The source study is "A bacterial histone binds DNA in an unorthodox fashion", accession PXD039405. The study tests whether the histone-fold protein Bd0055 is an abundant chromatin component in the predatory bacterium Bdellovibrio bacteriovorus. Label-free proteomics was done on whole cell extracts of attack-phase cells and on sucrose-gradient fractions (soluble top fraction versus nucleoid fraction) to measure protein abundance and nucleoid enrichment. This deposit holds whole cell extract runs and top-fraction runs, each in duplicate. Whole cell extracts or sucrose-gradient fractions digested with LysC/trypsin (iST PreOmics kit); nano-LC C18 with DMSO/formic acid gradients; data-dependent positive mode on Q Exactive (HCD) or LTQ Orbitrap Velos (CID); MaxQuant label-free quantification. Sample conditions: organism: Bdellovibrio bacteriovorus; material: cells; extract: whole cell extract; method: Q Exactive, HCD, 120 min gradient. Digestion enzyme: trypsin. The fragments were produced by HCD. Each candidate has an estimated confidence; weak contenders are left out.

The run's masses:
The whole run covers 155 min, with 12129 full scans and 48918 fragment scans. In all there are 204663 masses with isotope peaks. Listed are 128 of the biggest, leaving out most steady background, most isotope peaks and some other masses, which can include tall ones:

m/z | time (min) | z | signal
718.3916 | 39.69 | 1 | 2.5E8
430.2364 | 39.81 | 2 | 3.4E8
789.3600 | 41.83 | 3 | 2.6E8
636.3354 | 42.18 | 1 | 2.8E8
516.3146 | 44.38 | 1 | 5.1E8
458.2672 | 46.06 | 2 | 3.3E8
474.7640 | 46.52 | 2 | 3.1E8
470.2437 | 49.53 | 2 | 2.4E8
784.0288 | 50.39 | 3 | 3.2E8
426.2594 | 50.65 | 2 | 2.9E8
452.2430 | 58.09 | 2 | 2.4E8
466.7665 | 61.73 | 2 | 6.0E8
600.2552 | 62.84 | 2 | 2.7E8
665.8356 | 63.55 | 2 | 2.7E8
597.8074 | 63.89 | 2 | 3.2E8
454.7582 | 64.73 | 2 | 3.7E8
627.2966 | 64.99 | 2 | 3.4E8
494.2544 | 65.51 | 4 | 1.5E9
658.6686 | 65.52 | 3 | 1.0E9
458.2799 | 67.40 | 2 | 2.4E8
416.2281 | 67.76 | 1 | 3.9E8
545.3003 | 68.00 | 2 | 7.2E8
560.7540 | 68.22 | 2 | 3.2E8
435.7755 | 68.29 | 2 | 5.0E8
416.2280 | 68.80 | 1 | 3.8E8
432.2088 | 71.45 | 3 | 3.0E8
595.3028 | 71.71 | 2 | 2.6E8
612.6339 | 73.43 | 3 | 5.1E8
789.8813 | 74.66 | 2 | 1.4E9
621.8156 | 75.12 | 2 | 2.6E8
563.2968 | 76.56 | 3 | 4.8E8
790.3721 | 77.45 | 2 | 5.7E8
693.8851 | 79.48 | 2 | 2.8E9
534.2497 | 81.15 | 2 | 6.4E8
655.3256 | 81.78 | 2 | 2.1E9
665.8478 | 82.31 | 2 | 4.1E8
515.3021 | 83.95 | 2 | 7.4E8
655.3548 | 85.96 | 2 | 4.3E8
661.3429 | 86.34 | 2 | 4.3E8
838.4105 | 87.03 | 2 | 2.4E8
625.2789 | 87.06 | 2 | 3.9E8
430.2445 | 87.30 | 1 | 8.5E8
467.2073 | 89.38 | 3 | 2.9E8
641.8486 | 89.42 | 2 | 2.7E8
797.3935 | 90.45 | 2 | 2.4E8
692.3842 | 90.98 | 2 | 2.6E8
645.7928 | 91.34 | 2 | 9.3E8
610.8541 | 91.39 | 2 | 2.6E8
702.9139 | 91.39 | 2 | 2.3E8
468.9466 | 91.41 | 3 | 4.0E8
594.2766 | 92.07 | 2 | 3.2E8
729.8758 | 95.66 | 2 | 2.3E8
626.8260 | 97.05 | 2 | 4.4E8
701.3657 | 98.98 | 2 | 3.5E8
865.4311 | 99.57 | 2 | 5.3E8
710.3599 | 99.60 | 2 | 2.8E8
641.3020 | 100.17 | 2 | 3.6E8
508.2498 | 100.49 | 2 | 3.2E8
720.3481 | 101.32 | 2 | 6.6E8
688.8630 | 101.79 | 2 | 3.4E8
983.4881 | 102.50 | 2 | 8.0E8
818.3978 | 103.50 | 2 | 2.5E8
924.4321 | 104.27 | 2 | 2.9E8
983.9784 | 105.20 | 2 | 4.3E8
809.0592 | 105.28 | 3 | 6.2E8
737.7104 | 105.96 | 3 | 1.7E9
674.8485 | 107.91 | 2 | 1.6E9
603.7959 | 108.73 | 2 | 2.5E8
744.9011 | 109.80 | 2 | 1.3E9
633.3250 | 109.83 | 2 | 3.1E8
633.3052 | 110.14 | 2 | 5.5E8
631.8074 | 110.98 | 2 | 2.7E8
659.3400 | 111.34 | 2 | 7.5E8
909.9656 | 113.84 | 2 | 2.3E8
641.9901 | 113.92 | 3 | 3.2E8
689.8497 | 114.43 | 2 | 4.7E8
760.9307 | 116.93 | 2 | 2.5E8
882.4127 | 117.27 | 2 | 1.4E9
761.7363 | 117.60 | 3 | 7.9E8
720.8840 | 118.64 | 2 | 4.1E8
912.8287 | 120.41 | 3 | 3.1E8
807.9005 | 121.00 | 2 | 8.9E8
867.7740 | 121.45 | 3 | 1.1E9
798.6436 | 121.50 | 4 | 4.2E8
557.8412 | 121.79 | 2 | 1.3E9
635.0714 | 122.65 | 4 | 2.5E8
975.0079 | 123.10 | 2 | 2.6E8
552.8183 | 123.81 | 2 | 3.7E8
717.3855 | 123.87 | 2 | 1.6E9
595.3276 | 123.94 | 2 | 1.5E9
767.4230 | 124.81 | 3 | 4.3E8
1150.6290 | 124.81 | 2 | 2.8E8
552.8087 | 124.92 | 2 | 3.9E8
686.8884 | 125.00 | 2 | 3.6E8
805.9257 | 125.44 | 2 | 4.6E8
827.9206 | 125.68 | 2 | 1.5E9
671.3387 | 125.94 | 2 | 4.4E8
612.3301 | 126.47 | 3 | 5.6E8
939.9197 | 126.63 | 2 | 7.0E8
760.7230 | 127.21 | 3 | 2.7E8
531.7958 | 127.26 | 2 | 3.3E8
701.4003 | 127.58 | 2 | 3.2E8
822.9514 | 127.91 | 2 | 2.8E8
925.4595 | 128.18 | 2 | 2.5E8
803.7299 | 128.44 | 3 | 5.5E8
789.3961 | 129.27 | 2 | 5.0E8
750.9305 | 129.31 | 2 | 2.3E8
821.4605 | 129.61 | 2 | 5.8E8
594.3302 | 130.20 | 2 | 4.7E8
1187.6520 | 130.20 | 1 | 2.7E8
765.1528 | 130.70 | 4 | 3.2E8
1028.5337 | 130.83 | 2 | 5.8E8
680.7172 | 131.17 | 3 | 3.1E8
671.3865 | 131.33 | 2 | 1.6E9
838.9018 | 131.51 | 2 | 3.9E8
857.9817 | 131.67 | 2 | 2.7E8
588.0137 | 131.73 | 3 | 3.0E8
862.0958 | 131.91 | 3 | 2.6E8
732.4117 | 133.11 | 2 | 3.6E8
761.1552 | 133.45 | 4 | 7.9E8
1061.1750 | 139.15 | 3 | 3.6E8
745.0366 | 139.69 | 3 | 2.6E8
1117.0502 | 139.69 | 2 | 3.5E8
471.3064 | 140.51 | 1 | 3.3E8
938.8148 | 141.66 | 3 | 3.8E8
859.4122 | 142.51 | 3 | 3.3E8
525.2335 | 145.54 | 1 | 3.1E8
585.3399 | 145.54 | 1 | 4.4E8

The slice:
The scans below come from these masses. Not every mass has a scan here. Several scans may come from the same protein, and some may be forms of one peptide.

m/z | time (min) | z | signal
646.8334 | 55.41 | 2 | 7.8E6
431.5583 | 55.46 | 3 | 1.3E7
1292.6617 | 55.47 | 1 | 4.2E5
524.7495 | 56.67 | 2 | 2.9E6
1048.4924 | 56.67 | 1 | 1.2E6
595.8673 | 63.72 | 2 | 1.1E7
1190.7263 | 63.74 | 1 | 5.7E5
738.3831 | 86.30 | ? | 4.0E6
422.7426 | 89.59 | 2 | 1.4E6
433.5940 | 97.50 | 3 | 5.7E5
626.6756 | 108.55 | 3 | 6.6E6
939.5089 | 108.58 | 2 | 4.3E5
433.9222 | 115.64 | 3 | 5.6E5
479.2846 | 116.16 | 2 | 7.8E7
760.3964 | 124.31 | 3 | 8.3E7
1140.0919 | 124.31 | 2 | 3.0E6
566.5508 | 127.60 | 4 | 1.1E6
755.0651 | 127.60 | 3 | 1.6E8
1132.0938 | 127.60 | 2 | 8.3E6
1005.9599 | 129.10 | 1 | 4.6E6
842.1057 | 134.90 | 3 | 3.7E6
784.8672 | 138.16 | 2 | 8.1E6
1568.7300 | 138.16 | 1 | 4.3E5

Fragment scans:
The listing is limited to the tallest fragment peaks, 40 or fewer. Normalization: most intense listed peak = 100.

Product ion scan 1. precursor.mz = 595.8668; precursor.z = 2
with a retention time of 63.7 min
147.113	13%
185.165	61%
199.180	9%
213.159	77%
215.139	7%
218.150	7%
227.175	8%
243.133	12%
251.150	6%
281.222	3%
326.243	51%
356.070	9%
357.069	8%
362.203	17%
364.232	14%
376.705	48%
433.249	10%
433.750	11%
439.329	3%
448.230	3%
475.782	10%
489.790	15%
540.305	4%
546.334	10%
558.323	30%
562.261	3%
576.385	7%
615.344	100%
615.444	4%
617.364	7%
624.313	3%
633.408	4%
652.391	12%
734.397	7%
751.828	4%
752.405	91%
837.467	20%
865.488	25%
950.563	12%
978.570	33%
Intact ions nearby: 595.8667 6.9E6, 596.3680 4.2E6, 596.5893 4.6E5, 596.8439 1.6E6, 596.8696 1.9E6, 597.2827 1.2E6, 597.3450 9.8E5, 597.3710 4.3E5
Annotation: 615.344: y7 | 752.405: y8 | 213.159: b2 | 185.165: a2 | 326.243: b3 | 376.705: y8++ | 978.570: y10 | 558.323: y6 | 865.488: y9 | 362.203: y4 | 489.790: y10++ | 364.232: internal-LLH | 147.113: y1 | 433.750: y9++ M+1 | 433.249: y9++ | 546.334: y11++ | 199.180: internal-IL-CO | 227.175: internal-IL | 734.397: y8-H2O | 576.385: b5 | 218.150: y2 | 251.150: internal-LH | 633.408: b6 | 439.329: b4
Interpretation: VILLHGPVGSAK [confident, 99%]
From: Serine protein kinase (prkA, Q6MR70)

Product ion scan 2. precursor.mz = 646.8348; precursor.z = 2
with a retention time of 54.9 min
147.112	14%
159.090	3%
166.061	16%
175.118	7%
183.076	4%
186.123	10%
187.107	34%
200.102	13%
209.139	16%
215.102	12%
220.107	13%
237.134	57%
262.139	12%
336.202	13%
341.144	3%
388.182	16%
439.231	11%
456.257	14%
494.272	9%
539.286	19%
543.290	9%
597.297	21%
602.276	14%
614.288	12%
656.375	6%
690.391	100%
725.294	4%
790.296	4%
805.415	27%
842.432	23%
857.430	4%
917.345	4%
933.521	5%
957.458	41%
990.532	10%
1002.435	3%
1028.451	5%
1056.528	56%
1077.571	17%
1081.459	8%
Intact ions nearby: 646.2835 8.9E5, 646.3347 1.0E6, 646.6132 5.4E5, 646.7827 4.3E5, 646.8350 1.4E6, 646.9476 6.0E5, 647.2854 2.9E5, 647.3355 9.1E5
Annotation: 237.134: b2 | 1056.528: y10 | 957.458: y9 | 187.107: internal-VD-CO | 842.432: y8 | 597.297: y11++ | 209.139: a2 | 456.257: y4 | 336.202: b3 | 215.102: internal-VD | 439.231: y4-NH3 | 543.290: y5 | 175.118: y1 | 656.375: y6
Interpretation: VHVDGELSPPSR [confident, 99%]
From: Serine protein kinase (prkA, Q6MR70)

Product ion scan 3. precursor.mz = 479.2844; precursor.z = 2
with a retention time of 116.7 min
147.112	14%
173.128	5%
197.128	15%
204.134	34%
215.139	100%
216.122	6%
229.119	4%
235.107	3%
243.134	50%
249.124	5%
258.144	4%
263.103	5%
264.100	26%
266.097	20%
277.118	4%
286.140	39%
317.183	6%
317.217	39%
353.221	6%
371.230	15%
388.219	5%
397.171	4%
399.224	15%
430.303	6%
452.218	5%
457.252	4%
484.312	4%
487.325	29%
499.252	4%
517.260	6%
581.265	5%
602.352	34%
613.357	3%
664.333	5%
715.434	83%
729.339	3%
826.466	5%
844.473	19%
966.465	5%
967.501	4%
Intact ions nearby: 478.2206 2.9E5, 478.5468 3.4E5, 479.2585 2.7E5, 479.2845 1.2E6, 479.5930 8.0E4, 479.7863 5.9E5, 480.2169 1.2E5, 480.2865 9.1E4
Annotation: 215.139: a2 | 715.434: y7 | 243.134: b2 | 317.217: y3 | 286.140: internal-LDG | 204.134: y2 | 602.352: y6 | 487.325: y5 | 844.473: y8 | 399.224: internal-LDGI | 147.112: y1 | 430.303: y4 | 826.466: y8-H2O | 229.119: internal-LD
Interpretation: LELDGILGK [tentative, 50%]; or LELDGLLGK [tentative, 50%]
I/L variants: identical fragment masses.
From: Serine protein kinase (prkA, Q6MR70)

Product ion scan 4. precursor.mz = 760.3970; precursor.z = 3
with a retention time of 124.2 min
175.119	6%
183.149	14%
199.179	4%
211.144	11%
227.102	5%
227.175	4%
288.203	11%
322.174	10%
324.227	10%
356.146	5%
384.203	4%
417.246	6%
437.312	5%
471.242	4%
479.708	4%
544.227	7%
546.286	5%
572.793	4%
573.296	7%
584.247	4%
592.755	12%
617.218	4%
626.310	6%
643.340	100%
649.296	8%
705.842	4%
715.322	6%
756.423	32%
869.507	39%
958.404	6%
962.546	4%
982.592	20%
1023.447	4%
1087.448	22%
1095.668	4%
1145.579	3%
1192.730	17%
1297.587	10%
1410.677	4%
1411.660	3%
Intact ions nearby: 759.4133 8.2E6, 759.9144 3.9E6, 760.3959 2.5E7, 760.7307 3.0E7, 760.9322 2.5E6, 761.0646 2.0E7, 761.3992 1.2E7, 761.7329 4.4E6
Annotation: 643.340: y5 | 869.507: y7 | 756.423: y6 | 1087.448: b9 | 982.592: y8 | 1192.730: y10 | 183.149: internal-PL-CO | 592.755: b10++ | 211.144: internal-PL | 288.203: y2 | 322.174: y5++ | 1297.587: b11 | 324.227: internal-PLL | 649.296: b11++ | 544.227: b9++ | 626.310: y5-NH3 | 417.246: y3 | 958.404: b8 | 175.119: y1 | 715.322: b6 | 356.146: internal-EEP | 437.312: internal-PLLL | 227.102: internal-EP | 546.286: y4 | 1095.668: y9 | 479.708: b8++ | 1410.677: b12 | 705.842: b12++ | 1023.447: b9-CH4SO | 227.175: internal-LL | 584.247: b10-NH3++ | 384.203: b3 | 199.179: internal-LL-CO
Interpretation: VFHSPM[Oxidation]NEEPLLLIPEELR [confident, 99%]
From: Serine protein kinase (prkA, Q6MR70)

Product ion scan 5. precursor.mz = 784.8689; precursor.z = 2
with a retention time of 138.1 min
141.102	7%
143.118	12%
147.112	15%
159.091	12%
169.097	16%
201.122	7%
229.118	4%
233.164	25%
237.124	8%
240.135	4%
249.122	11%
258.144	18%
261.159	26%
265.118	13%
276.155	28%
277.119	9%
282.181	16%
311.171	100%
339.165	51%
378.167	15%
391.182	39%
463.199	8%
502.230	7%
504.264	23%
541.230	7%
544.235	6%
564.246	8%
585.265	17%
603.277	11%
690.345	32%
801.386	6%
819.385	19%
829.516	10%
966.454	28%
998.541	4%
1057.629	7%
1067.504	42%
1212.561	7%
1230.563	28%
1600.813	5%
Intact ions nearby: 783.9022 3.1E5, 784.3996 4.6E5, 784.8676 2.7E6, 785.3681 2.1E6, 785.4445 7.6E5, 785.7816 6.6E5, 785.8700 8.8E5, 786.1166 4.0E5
Annotation: 311.171: a4 | 339.165: b4 | 1067.504: y8 | 391.182: y3 | 690.345: y5 | 276.155: y2 | 966.454: y7 | 1230.563: y9 | 504.264: y4 | 819.385: y6 | 258.144: y2-H2O | 585.265: b6-H2O | 147.112: y1 | 378.167: internal-TFE | 265.118: internal-YT | 159.091: imm(W) | 603.277: b6 | 249.122: internal-TF | 277.119: internal-FE | 237.124: internal-YT-CO | 564.246: internal-TFEW | 463.199: internal-FEW | 1212.561: y9-H2O | 541.230: internal-YTFE | 502.230: b5 | 201.122: internal-ID-CO | 544.235: internal-EWID | 229.118: internal-ID
Interpretation: [Gln->pyro-Glu]-QGAVYTFEWIDEK [confident, 99%]
From: Serine protein kinase (prkA, Q6MR70)

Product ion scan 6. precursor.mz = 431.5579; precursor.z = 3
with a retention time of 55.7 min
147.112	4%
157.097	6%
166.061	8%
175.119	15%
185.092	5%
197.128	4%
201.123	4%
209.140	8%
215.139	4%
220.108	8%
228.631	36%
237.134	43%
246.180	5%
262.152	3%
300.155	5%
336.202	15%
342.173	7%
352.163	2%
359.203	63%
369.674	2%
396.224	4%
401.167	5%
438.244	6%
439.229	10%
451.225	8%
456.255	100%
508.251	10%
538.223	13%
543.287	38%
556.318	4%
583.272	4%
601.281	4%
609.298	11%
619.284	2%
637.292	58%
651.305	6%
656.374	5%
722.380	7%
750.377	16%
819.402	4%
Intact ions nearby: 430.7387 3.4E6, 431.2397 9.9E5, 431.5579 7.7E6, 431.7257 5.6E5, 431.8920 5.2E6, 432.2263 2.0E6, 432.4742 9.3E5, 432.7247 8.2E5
The same neutral mass as scan 2, at another charge. Recurring here: that scan's b2, b3, y1, y4, y5 and y6.
Annotation: 456.255: y4 | 359.203: y3 | 637.292: b6 | 237.134: b2 | 543.287: y5 | 228.631: y4++ | 750.377: b7 | 336.202: b3 | 175.119: y1 | 609.298: a6 | 439.229: y4-NH3 | 508.251: b5 | 451.225: b4 | 209.140: a2 | 722.380: a7 | 342.173: y3-NH3 | 438.244: y4-H2O | 157.097: internal-SP-CO | 401.167: internal-VDGE | 656.374: y6 | 300.155: internal-GEL | 185.092: internal-SP | 201.123: internal-LS | 819.402: b8-H2O | 262.152: y2 | 352.163: internal-HVD | 619.284: b6-H2O
Interpretation: VHVDGELSPPSR [confident, 99%]
From: Serine protein kinase (prkA, Q6MR70)

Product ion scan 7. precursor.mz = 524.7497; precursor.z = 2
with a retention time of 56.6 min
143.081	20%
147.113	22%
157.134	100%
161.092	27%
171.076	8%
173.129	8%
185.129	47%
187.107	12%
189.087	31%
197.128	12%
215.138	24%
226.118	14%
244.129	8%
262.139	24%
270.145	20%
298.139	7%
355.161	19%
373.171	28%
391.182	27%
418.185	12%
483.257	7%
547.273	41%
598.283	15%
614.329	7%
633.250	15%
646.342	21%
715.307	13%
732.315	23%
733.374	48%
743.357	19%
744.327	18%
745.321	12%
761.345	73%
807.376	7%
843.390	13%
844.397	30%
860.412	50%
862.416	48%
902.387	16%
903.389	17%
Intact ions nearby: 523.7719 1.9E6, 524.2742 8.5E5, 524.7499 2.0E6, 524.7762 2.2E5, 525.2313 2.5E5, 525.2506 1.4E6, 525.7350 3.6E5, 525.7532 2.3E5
Annotation: 761.345: y6 | 860.412: y7 | 189.087: b2 | 161.092: a2 | 147.113: y1 | 270.145: b3-H2O | 903.389: b8 M+1 | 902.387: b8 | 598.283: y5 | 843.390: y7-NH3 | 171.076: b2-H2O | 244.129: y2-NH3
Interpretation: STVYDSINK and a sodium ion in place of a proton (+21.982 Da), position not fixed by the fragments [fairly confident, 90%]
From: Serine protein kinase (prkA, Q6MR70)

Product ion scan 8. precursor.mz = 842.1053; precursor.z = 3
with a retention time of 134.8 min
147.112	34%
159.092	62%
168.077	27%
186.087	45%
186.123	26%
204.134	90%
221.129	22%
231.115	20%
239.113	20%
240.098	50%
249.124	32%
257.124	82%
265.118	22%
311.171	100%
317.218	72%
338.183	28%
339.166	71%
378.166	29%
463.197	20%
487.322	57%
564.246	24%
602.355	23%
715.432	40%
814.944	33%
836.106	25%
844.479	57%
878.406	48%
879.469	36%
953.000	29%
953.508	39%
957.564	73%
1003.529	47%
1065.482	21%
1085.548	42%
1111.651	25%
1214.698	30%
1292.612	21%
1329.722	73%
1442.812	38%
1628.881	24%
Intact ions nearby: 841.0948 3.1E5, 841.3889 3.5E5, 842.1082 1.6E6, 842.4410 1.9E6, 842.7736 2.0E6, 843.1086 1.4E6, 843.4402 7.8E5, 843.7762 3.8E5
Annotation: 204.134: y2 | 257.124: b3 | 957.564: y9 | 1329.722: y12 | 317.218: y3 | 339.166: b4-NH3 | 159.092: imm(W) | 487.322: y5 | 844.479: y8 | 240.098: b3-NH3 | 878.406: b8-H2O | 1003.529: y17++ | 186.087: b2 | 715.432: y7 | 953.508: y16++ M+1 | 1442.812: y13 | 879.469: y15++ | 147.112: y1 | 814.944: y14++ | 249.124: internal-TF | 1214.698: y11 | 378.166: internal-TFE | 953.000: y16++ | 338.183: b4-H2O | 168.077: b2-H2O | 186.123: y2-H2O | 836.106: precursor-H2O+++ | 564.246: internal-TFEW | 1628.881: y14 | 602.355: y6 | 221.129: internal-TF-CO | 265.118: internal-YT | 1065.482: b9-NH3 | 1292.612: b11-H2O | 239.113: b3-H2O | 463.197: internal-FEW
Interpretation: QGAVYTFEWIDEKLELDGLLGK [confident, 99%]
From: Serine protein kinase (prkA, Q6MR70)

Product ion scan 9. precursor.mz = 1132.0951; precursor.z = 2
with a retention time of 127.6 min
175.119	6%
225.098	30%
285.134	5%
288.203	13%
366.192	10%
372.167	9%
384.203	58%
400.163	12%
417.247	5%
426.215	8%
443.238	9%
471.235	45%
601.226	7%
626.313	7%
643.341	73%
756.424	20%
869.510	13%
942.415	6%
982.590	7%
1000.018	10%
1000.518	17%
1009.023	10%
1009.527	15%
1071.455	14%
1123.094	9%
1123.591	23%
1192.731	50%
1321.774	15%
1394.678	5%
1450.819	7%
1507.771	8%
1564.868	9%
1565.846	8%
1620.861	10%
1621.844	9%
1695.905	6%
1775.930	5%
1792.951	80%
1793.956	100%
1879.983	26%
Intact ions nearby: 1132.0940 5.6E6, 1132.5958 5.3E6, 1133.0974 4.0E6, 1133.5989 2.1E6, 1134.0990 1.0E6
Compared with scan 4, the neutral mass is about 15.99 Da lighter. Recurring here: that scan's y1, y2, y3, y5, y6, y7, y8 and y10. Shifted by that mass: that scan's b8 to 942.415, b9 to 1071.455, b12 to 1394.678.
Annotation: 1793.956: y15 M+1 | 1792.951: y15 | 643.341: y5 | 384.203: b3 | 1192.731: y10 | 471.235: b4 | 225.098: internal-HS | 1879.983: y16 | 1123.591: precursor-NH3++ | 756.424: y6 | 1000.518: y17-NH3++ | 1321.774: y11 | 1009.527: y17++ M+1 | 1071.455: b9 | 869.510: y7 | 288.203: y2 | 1620.861: b14 | 1009.023: y17++ | 1000.018: y17-H2O++ | 366.192: b3-H2O | 1123.094: precursor-H2O++ | 443.238: a4 | 372.167: internal-FHS | 1564.868: y13 | 1507.771: b13 | 1450.819: y12 | 626.313: y5-NH3 | 982.590: y8 | 601.226: internal-PMNEE | 175.119: y1 | 1695.905: y14 | 942.415: b8 | 417.247: y3 | 1775.930: y15-NH3 | 1394.678: b12 | 285.134: internal-FH
Interpretation: VFHSPMNEEPLLLIPEELR [confident, 99%]
From: Serine protein kinase (prkA, Q6MR70)

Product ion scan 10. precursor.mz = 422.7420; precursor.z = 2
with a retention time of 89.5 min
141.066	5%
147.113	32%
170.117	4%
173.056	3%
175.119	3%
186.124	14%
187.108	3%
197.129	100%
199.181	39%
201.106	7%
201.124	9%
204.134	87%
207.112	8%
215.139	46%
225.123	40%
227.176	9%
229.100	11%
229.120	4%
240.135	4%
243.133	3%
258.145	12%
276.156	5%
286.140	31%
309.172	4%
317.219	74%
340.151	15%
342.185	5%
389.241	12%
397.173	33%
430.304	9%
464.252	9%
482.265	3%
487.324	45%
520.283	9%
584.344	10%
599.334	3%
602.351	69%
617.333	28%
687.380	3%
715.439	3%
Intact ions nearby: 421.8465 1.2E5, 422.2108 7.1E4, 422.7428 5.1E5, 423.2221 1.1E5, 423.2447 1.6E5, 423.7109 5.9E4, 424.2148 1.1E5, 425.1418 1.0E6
Annotation: 204.134: y2 | 317.219: y3 | 602.351: y6 | 215.139: a2 | 487.324: y5 | 225.123: b2-H2O | 199.181: internal-IL-CO | 397.173: b4-H2O | 147.113: y1 | 286.140: internal-LDG | 340.151: b3-H2O | 186.124: y2-H2O | 584.344: y6-H2O | 201.124: internal-LD-CO | 430.304: y4 | 227.176: internal-IL | 229.120: internal-LD | 715.439: y7 | 187.108: y2-NH3 | 243.133: b2 | 173.056: internal-DG
Interpretation: ELDGILGK [tentative, 50%]; or ELDGLLGK [tentative, 50%]
I/L variants: identical fragment masses.
From: Serine protein kinase (prkA, Q6MR70)

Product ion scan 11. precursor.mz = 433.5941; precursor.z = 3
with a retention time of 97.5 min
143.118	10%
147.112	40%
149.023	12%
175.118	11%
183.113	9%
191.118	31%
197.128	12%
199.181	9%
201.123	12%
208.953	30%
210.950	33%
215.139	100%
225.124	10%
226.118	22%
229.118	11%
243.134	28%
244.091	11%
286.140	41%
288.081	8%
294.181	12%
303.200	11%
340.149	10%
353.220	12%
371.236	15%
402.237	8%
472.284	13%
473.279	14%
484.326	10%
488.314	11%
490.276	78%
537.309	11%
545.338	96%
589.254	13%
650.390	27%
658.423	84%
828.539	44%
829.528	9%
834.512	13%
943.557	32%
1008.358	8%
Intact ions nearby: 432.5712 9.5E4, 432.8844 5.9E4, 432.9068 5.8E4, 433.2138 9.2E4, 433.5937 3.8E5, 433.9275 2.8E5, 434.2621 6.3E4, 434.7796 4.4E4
Annotation: 215.139: a2 | 545.338: y5 | 658.423: y6 | 490.276: b9-NH3++ | 828.539: y8 | 286.140: internal-LDG | 147.112: y1 | 943.557: y9 | 243.134: b2 | 472.284: y9++ | 201.123: internal-LD-CO | 303.200: y3 | 229.118: internal-LD | 488.314: y4 | 225.124: b2-H2O
Interpretation: LELDGILGK[Carbamidomethyl]GVK [doubtful, 35%]; or LELDGLLGK[Carbamidomethyl]GVK [doubtful, 35%]
I/L variants: identical fragment masses.
From: Serine protein kinase (prkA, Q6MR70), if the peptide is right

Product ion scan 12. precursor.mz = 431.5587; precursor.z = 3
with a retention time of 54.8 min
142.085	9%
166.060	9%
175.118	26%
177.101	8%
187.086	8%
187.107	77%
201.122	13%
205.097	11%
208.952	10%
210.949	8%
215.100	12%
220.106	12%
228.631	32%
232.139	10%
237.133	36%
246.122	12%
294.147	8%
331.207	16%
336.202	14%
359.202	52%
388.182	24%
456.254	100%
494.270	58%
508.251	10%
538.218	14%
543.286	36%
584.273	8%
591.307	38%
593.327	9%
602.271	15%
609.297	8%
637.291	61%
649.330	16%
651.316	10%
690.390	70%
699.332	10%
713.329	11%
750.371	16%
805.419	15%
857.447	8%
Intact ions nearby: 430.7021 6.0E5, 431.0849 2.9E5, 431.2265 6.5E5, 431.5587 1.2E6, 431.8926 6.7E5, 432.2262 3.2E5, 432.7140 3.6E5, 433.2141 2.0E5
Same neutral mass as scan 2, in a different charge state and at about the same time. The peaks in common include scan 2's b2, b3, y1, y4 and y5.
Annotation: 456.254: y4 | 187.107: internal-VD-CO | 637.291: b6 | 359.202: y3 | 237.133: b2 | 543.286: y5 | 228.631: y4++ | 175.118: y1 | 750.371: b7 | 336.202: b3 | 201.122: internal-LS | 215.100: internal-VD | 508.251: b5 | 609.297: a6
Interpretation: VHVDGELSPPSR [confident, 99%]
From: Serine protein kinase (prkA, Q6MR70)

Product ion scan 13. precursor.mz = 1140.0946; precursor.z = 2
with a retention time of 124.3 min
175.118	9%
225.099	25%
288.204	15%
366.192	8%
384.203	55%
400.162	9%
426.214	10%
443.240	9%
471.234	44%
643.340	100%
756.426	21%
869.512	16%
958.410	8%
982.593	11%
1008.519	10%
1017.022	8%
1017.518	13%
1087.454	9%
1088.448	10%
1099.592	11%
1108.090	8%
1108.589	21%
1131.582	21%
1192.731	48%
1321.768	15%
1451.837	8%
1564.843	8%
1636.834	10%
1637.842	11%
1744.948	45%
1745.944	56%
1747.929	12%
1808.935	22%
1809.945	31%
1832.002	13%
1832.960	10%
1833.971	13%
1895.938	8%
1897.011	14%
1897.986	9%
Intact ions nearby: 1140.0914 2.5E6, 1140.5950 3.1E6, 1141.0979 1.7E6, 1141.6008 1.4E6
The same neutral mass as scan 4, in a different charge state and at about the same time. Shared peaks include scan 4's b9, y1, y2, y5, y6, y7, y8 and y10.
Annotation: 643.340: y5 | 1745.944: y15-CH4SO M+1 | 384.203: b3 | 1192.731: y10 | 1744.948: y15-CH4SO | 471.234: b4 | 1809.945: y15 M+1 | 225.099: internal-HS | 1808.935: y15 | 1131.582: precursor-NH3++ | 756.426: y6 | 869.512: y7 | 1321.768: y11 | 288.204: y2 | 1017.518: y17++ M+1 | 982.593: y8 | 1637.842: b14 M+1 | 1088.448: b9 M+1 | 1008.519: y17-NH3++ | 1636.834: b14 | 1087.454: b9 | 443.240: a4 | 175.118: y1 | 958.410: b8 | 366.192: b3-H2O | 1017.022: y17++ | 1564.843: y13 | 1108.090: precursor-CH4SO++
Interpretation: VFHSPM[Oxidation]NEEPLLLIPEELR [confident, 99%]
From: Serine protein kinase (prkA, Q6MR70)

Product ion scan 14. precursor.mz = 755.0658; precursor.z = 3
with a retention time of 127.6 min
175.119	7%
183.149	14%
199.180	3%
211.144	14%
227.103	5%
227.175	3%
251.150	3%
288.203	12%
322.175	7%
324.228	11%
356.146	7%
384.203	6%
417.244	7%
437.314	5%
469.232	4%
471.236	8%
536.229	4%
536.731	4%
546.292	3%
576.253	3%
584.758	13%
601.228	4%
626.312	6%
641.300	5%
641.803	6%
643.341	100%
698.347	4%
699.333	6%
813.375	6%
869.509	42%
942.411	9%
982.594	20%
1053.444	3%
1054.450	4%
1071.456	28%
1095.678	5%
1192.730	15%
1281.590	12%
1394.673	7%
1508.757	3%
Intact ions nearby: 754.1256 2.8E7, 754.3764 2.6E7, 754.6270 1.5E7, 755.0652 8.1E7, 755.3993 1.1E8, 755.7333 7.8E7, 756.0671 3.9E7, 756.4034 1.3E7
Same neutral mass as scan 9, at another charge and at about the same time. Shared peaks include that scan's b12, y1, y2, y3, y5, y7, y8 and y10.
Annotation: 643.341: y5 | 869.509: y7 | 1071.456: b9 | 982.594: y8 | 1192.730: y10 | 183.149: internal-PL-CO | 211.144: internal-PL | 584.758: b10++ | 288.203: y2 | 1281.590: b11 | 324.228: internal-PLL | 942.411: b8 | 471.236: b4 | 322.175: y5++ | 1394.673: b12 | 417.244: y3 | 175.119: y1 | 356.146: internal-EEP | 641.803: b11++ M+1 | 626.312: y5-NH3 | 813.375: b7 | 384.203: b3 | 699.333: b6 | 437.314: internal-PLLL | 227.103: internal-EP | 1095.678: y9 | 641.300: b11++ | 601.228: internal-PMNEE | 1054.450: b9-H2O M+1 | 536.731: b9++ M+1 | 536.229: b9++ | 469.232: internal-EEPL | 1053.444: b9-H2O | 227.175: internal-LL | 199.180: internal-LL-CO | 546.292: y4
Interpretation: VFHSPMNEEPLLLIPEELR [confident, 99%]
From: Serine protein kinase (prkA, Q6MR70)

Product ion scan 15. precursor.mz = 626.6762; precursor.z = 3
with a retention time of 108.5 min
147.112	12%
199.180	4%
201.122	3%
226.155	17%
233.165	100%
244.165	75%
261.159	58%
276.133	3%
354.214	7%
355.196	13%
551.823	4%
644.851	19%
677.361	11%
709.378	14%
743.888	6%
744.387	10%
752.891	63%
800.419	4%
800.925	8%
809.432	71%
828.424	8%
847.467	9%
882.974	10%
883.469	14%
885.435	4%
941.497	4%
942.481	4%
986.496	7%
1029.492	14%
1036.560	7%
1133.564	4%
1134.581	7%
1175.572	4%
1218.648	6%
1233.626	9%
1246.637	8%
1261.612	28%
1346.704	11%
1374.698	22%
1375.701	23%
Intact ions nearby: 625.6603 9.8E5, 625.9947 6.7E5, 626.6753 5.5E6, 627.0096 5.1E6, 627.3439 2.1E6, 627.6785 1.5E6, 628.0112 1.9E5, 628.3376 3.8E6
Annotation: 233.165: a2 | 244.165: y2 | 809.432: y15++ | 752.891: y14++ | 261.159: b2 | 644.851: y12++ | 226.155: y2-H2O | 883.469: y16++ M+1 | 709.378: y13++ | 355.196: y3-NH3 | 147.112: y1 | 677.361: y6 | 882.974: y16++ | 744.387: y14-H2O++ M+1 | 847.467: y8 | 800.925: y15-NH3++ | 354.214: y3-H2O | 743.888: y14-H2O++ | 551.823: y10++ | 800.419: y15-H2O++ | 201.122: internal-IS | 276.133: internal-FQ
Interpretation: LFISEADRVGIGTFQPK [confident, 99%]
From: Serine protein kinase (prkA, Q6MR70)

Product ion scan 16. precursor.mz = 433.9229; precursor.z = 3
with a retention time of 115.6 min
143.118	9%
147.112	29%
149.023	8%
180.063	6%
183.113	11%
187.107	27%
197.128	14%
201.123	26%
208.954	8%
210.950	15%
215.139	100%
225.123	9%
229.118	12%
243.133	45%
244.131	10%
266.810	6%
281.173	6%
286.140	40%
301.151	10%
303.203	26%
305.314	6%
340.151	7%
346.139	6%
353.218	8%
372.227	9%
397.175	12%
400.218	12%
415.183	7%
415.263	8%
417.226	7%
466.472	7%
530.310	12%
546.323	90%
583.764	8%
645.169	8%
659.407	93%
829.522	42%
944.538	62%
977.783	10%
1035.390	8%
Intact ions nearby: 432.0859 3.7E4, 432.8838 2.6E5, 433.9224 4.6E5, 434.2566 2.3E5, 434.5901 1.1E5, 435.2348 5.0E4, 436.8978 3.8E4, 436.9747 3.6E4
Annotation: 215.139: a2 | 659.407: y6 | 546.323: y5 | 944.538: y9 | 243.133: b2 | 829.522: y8 | 286.140: internal-LDG | 147.112: y1 | 201.123: internal-LD-CO | 303.203: y3 | 400.218: internal-GK[Carboxymethyl]GV | 229.118: internal-LD | 301.151: internal-GK[Carboxymethyl]G | 225.123: b2-H2O | 415.263: y8++ | 415.183: internal-ELDG
Interpretation: LELDGILGK[Carboxymethyl]GVK [doubtful, 35%]; or LELDGLLGK[Carboxymethyl]GVK [doubtful, 35%]
I/L variants: identical fragment masses.
From: Serine protein kinase (prkA, Q6MR70), if the peptide is right

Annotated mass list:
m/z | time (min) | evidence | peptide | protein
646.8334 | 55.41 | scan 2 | VHVDGELSPPSR | prkA
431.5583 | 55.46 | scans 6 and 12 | VHVDGELSPPSR | prkA
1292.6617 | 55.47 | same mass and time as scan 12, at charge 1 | VHVDGELSPPSR | prkA
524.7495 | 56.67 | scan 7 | STVYDSINK with a sodium ion in place of a proton (+21.982 Da); the site is not settled | prkA
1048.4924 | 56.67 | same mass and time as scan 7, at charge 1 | STVYDSINK plus a sodium ion in place of a proton (+21.982 Da), site not determined | prkA
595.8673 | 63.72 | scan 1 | VILLHGPVGSAK | prkA
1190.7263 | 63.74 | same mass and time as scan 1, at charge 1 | VILLHGPVGSAK | prkA
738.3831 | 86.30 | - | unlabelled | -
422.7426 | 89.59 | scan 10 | ELDGILGK (I or L uncertain) | prkA
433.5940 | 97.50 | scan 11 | LELDGILGK[Carbamidomethyl]GVK (only a guess) | prkA, if the peptide is right
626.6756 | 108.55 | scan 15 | LFISEADRVGIGTFQPK | prkA
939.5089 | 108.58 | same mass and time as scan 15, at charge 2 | LFISEADRVGIGTFQPK | prkA
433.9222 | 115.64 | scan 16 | LELDGILGK[Carboxymethyl]GVK (only a guess) | prkA, if the peptide is right
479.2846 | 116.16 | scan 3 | LELDGILGK (I or L uncertain) | prkA
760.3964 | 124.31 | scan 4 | VFHSPM[Oxidation]NEEPLLLIPEELR | prkA
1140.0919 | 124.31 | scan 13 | VFHSPM[Oxidation]NEEPLLLIPEELR | prkA
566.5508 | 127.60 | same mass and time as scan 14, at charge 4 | VFHSPMNEEPLLLIPEELR | prkA
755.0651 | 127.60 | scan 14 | VFHSPMNEEPLLLIPEELR | prkA
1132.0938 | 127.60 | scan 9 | VFHSPMNEEPLLLIPEELR | prkA
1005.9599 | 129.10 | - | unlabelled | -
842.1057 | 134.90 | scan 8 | QGAVYTFEWIDEKLELDGLLGK | prkA
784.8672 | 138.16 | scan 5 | [Gln->pyro-Glu]-QGAVYTFEWIDEK | prkA
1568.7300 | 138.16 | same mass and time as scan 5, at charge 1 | [Gln->pyro-Glu]-QGAVYTFEWIDEK | prkA

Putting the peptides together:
- Scans 1, 2, 3, 4, 5, 6, 7, 8, 9, 10, 12, 13, 14 and 15: 9 peptides of Serine protein kinase (prkA, Q6MR70). These scans cover residues 113-124, 143-164, 168-195, 203-214 and 240-256 of its 691 residues. Scans 11 and 16 may belong here too.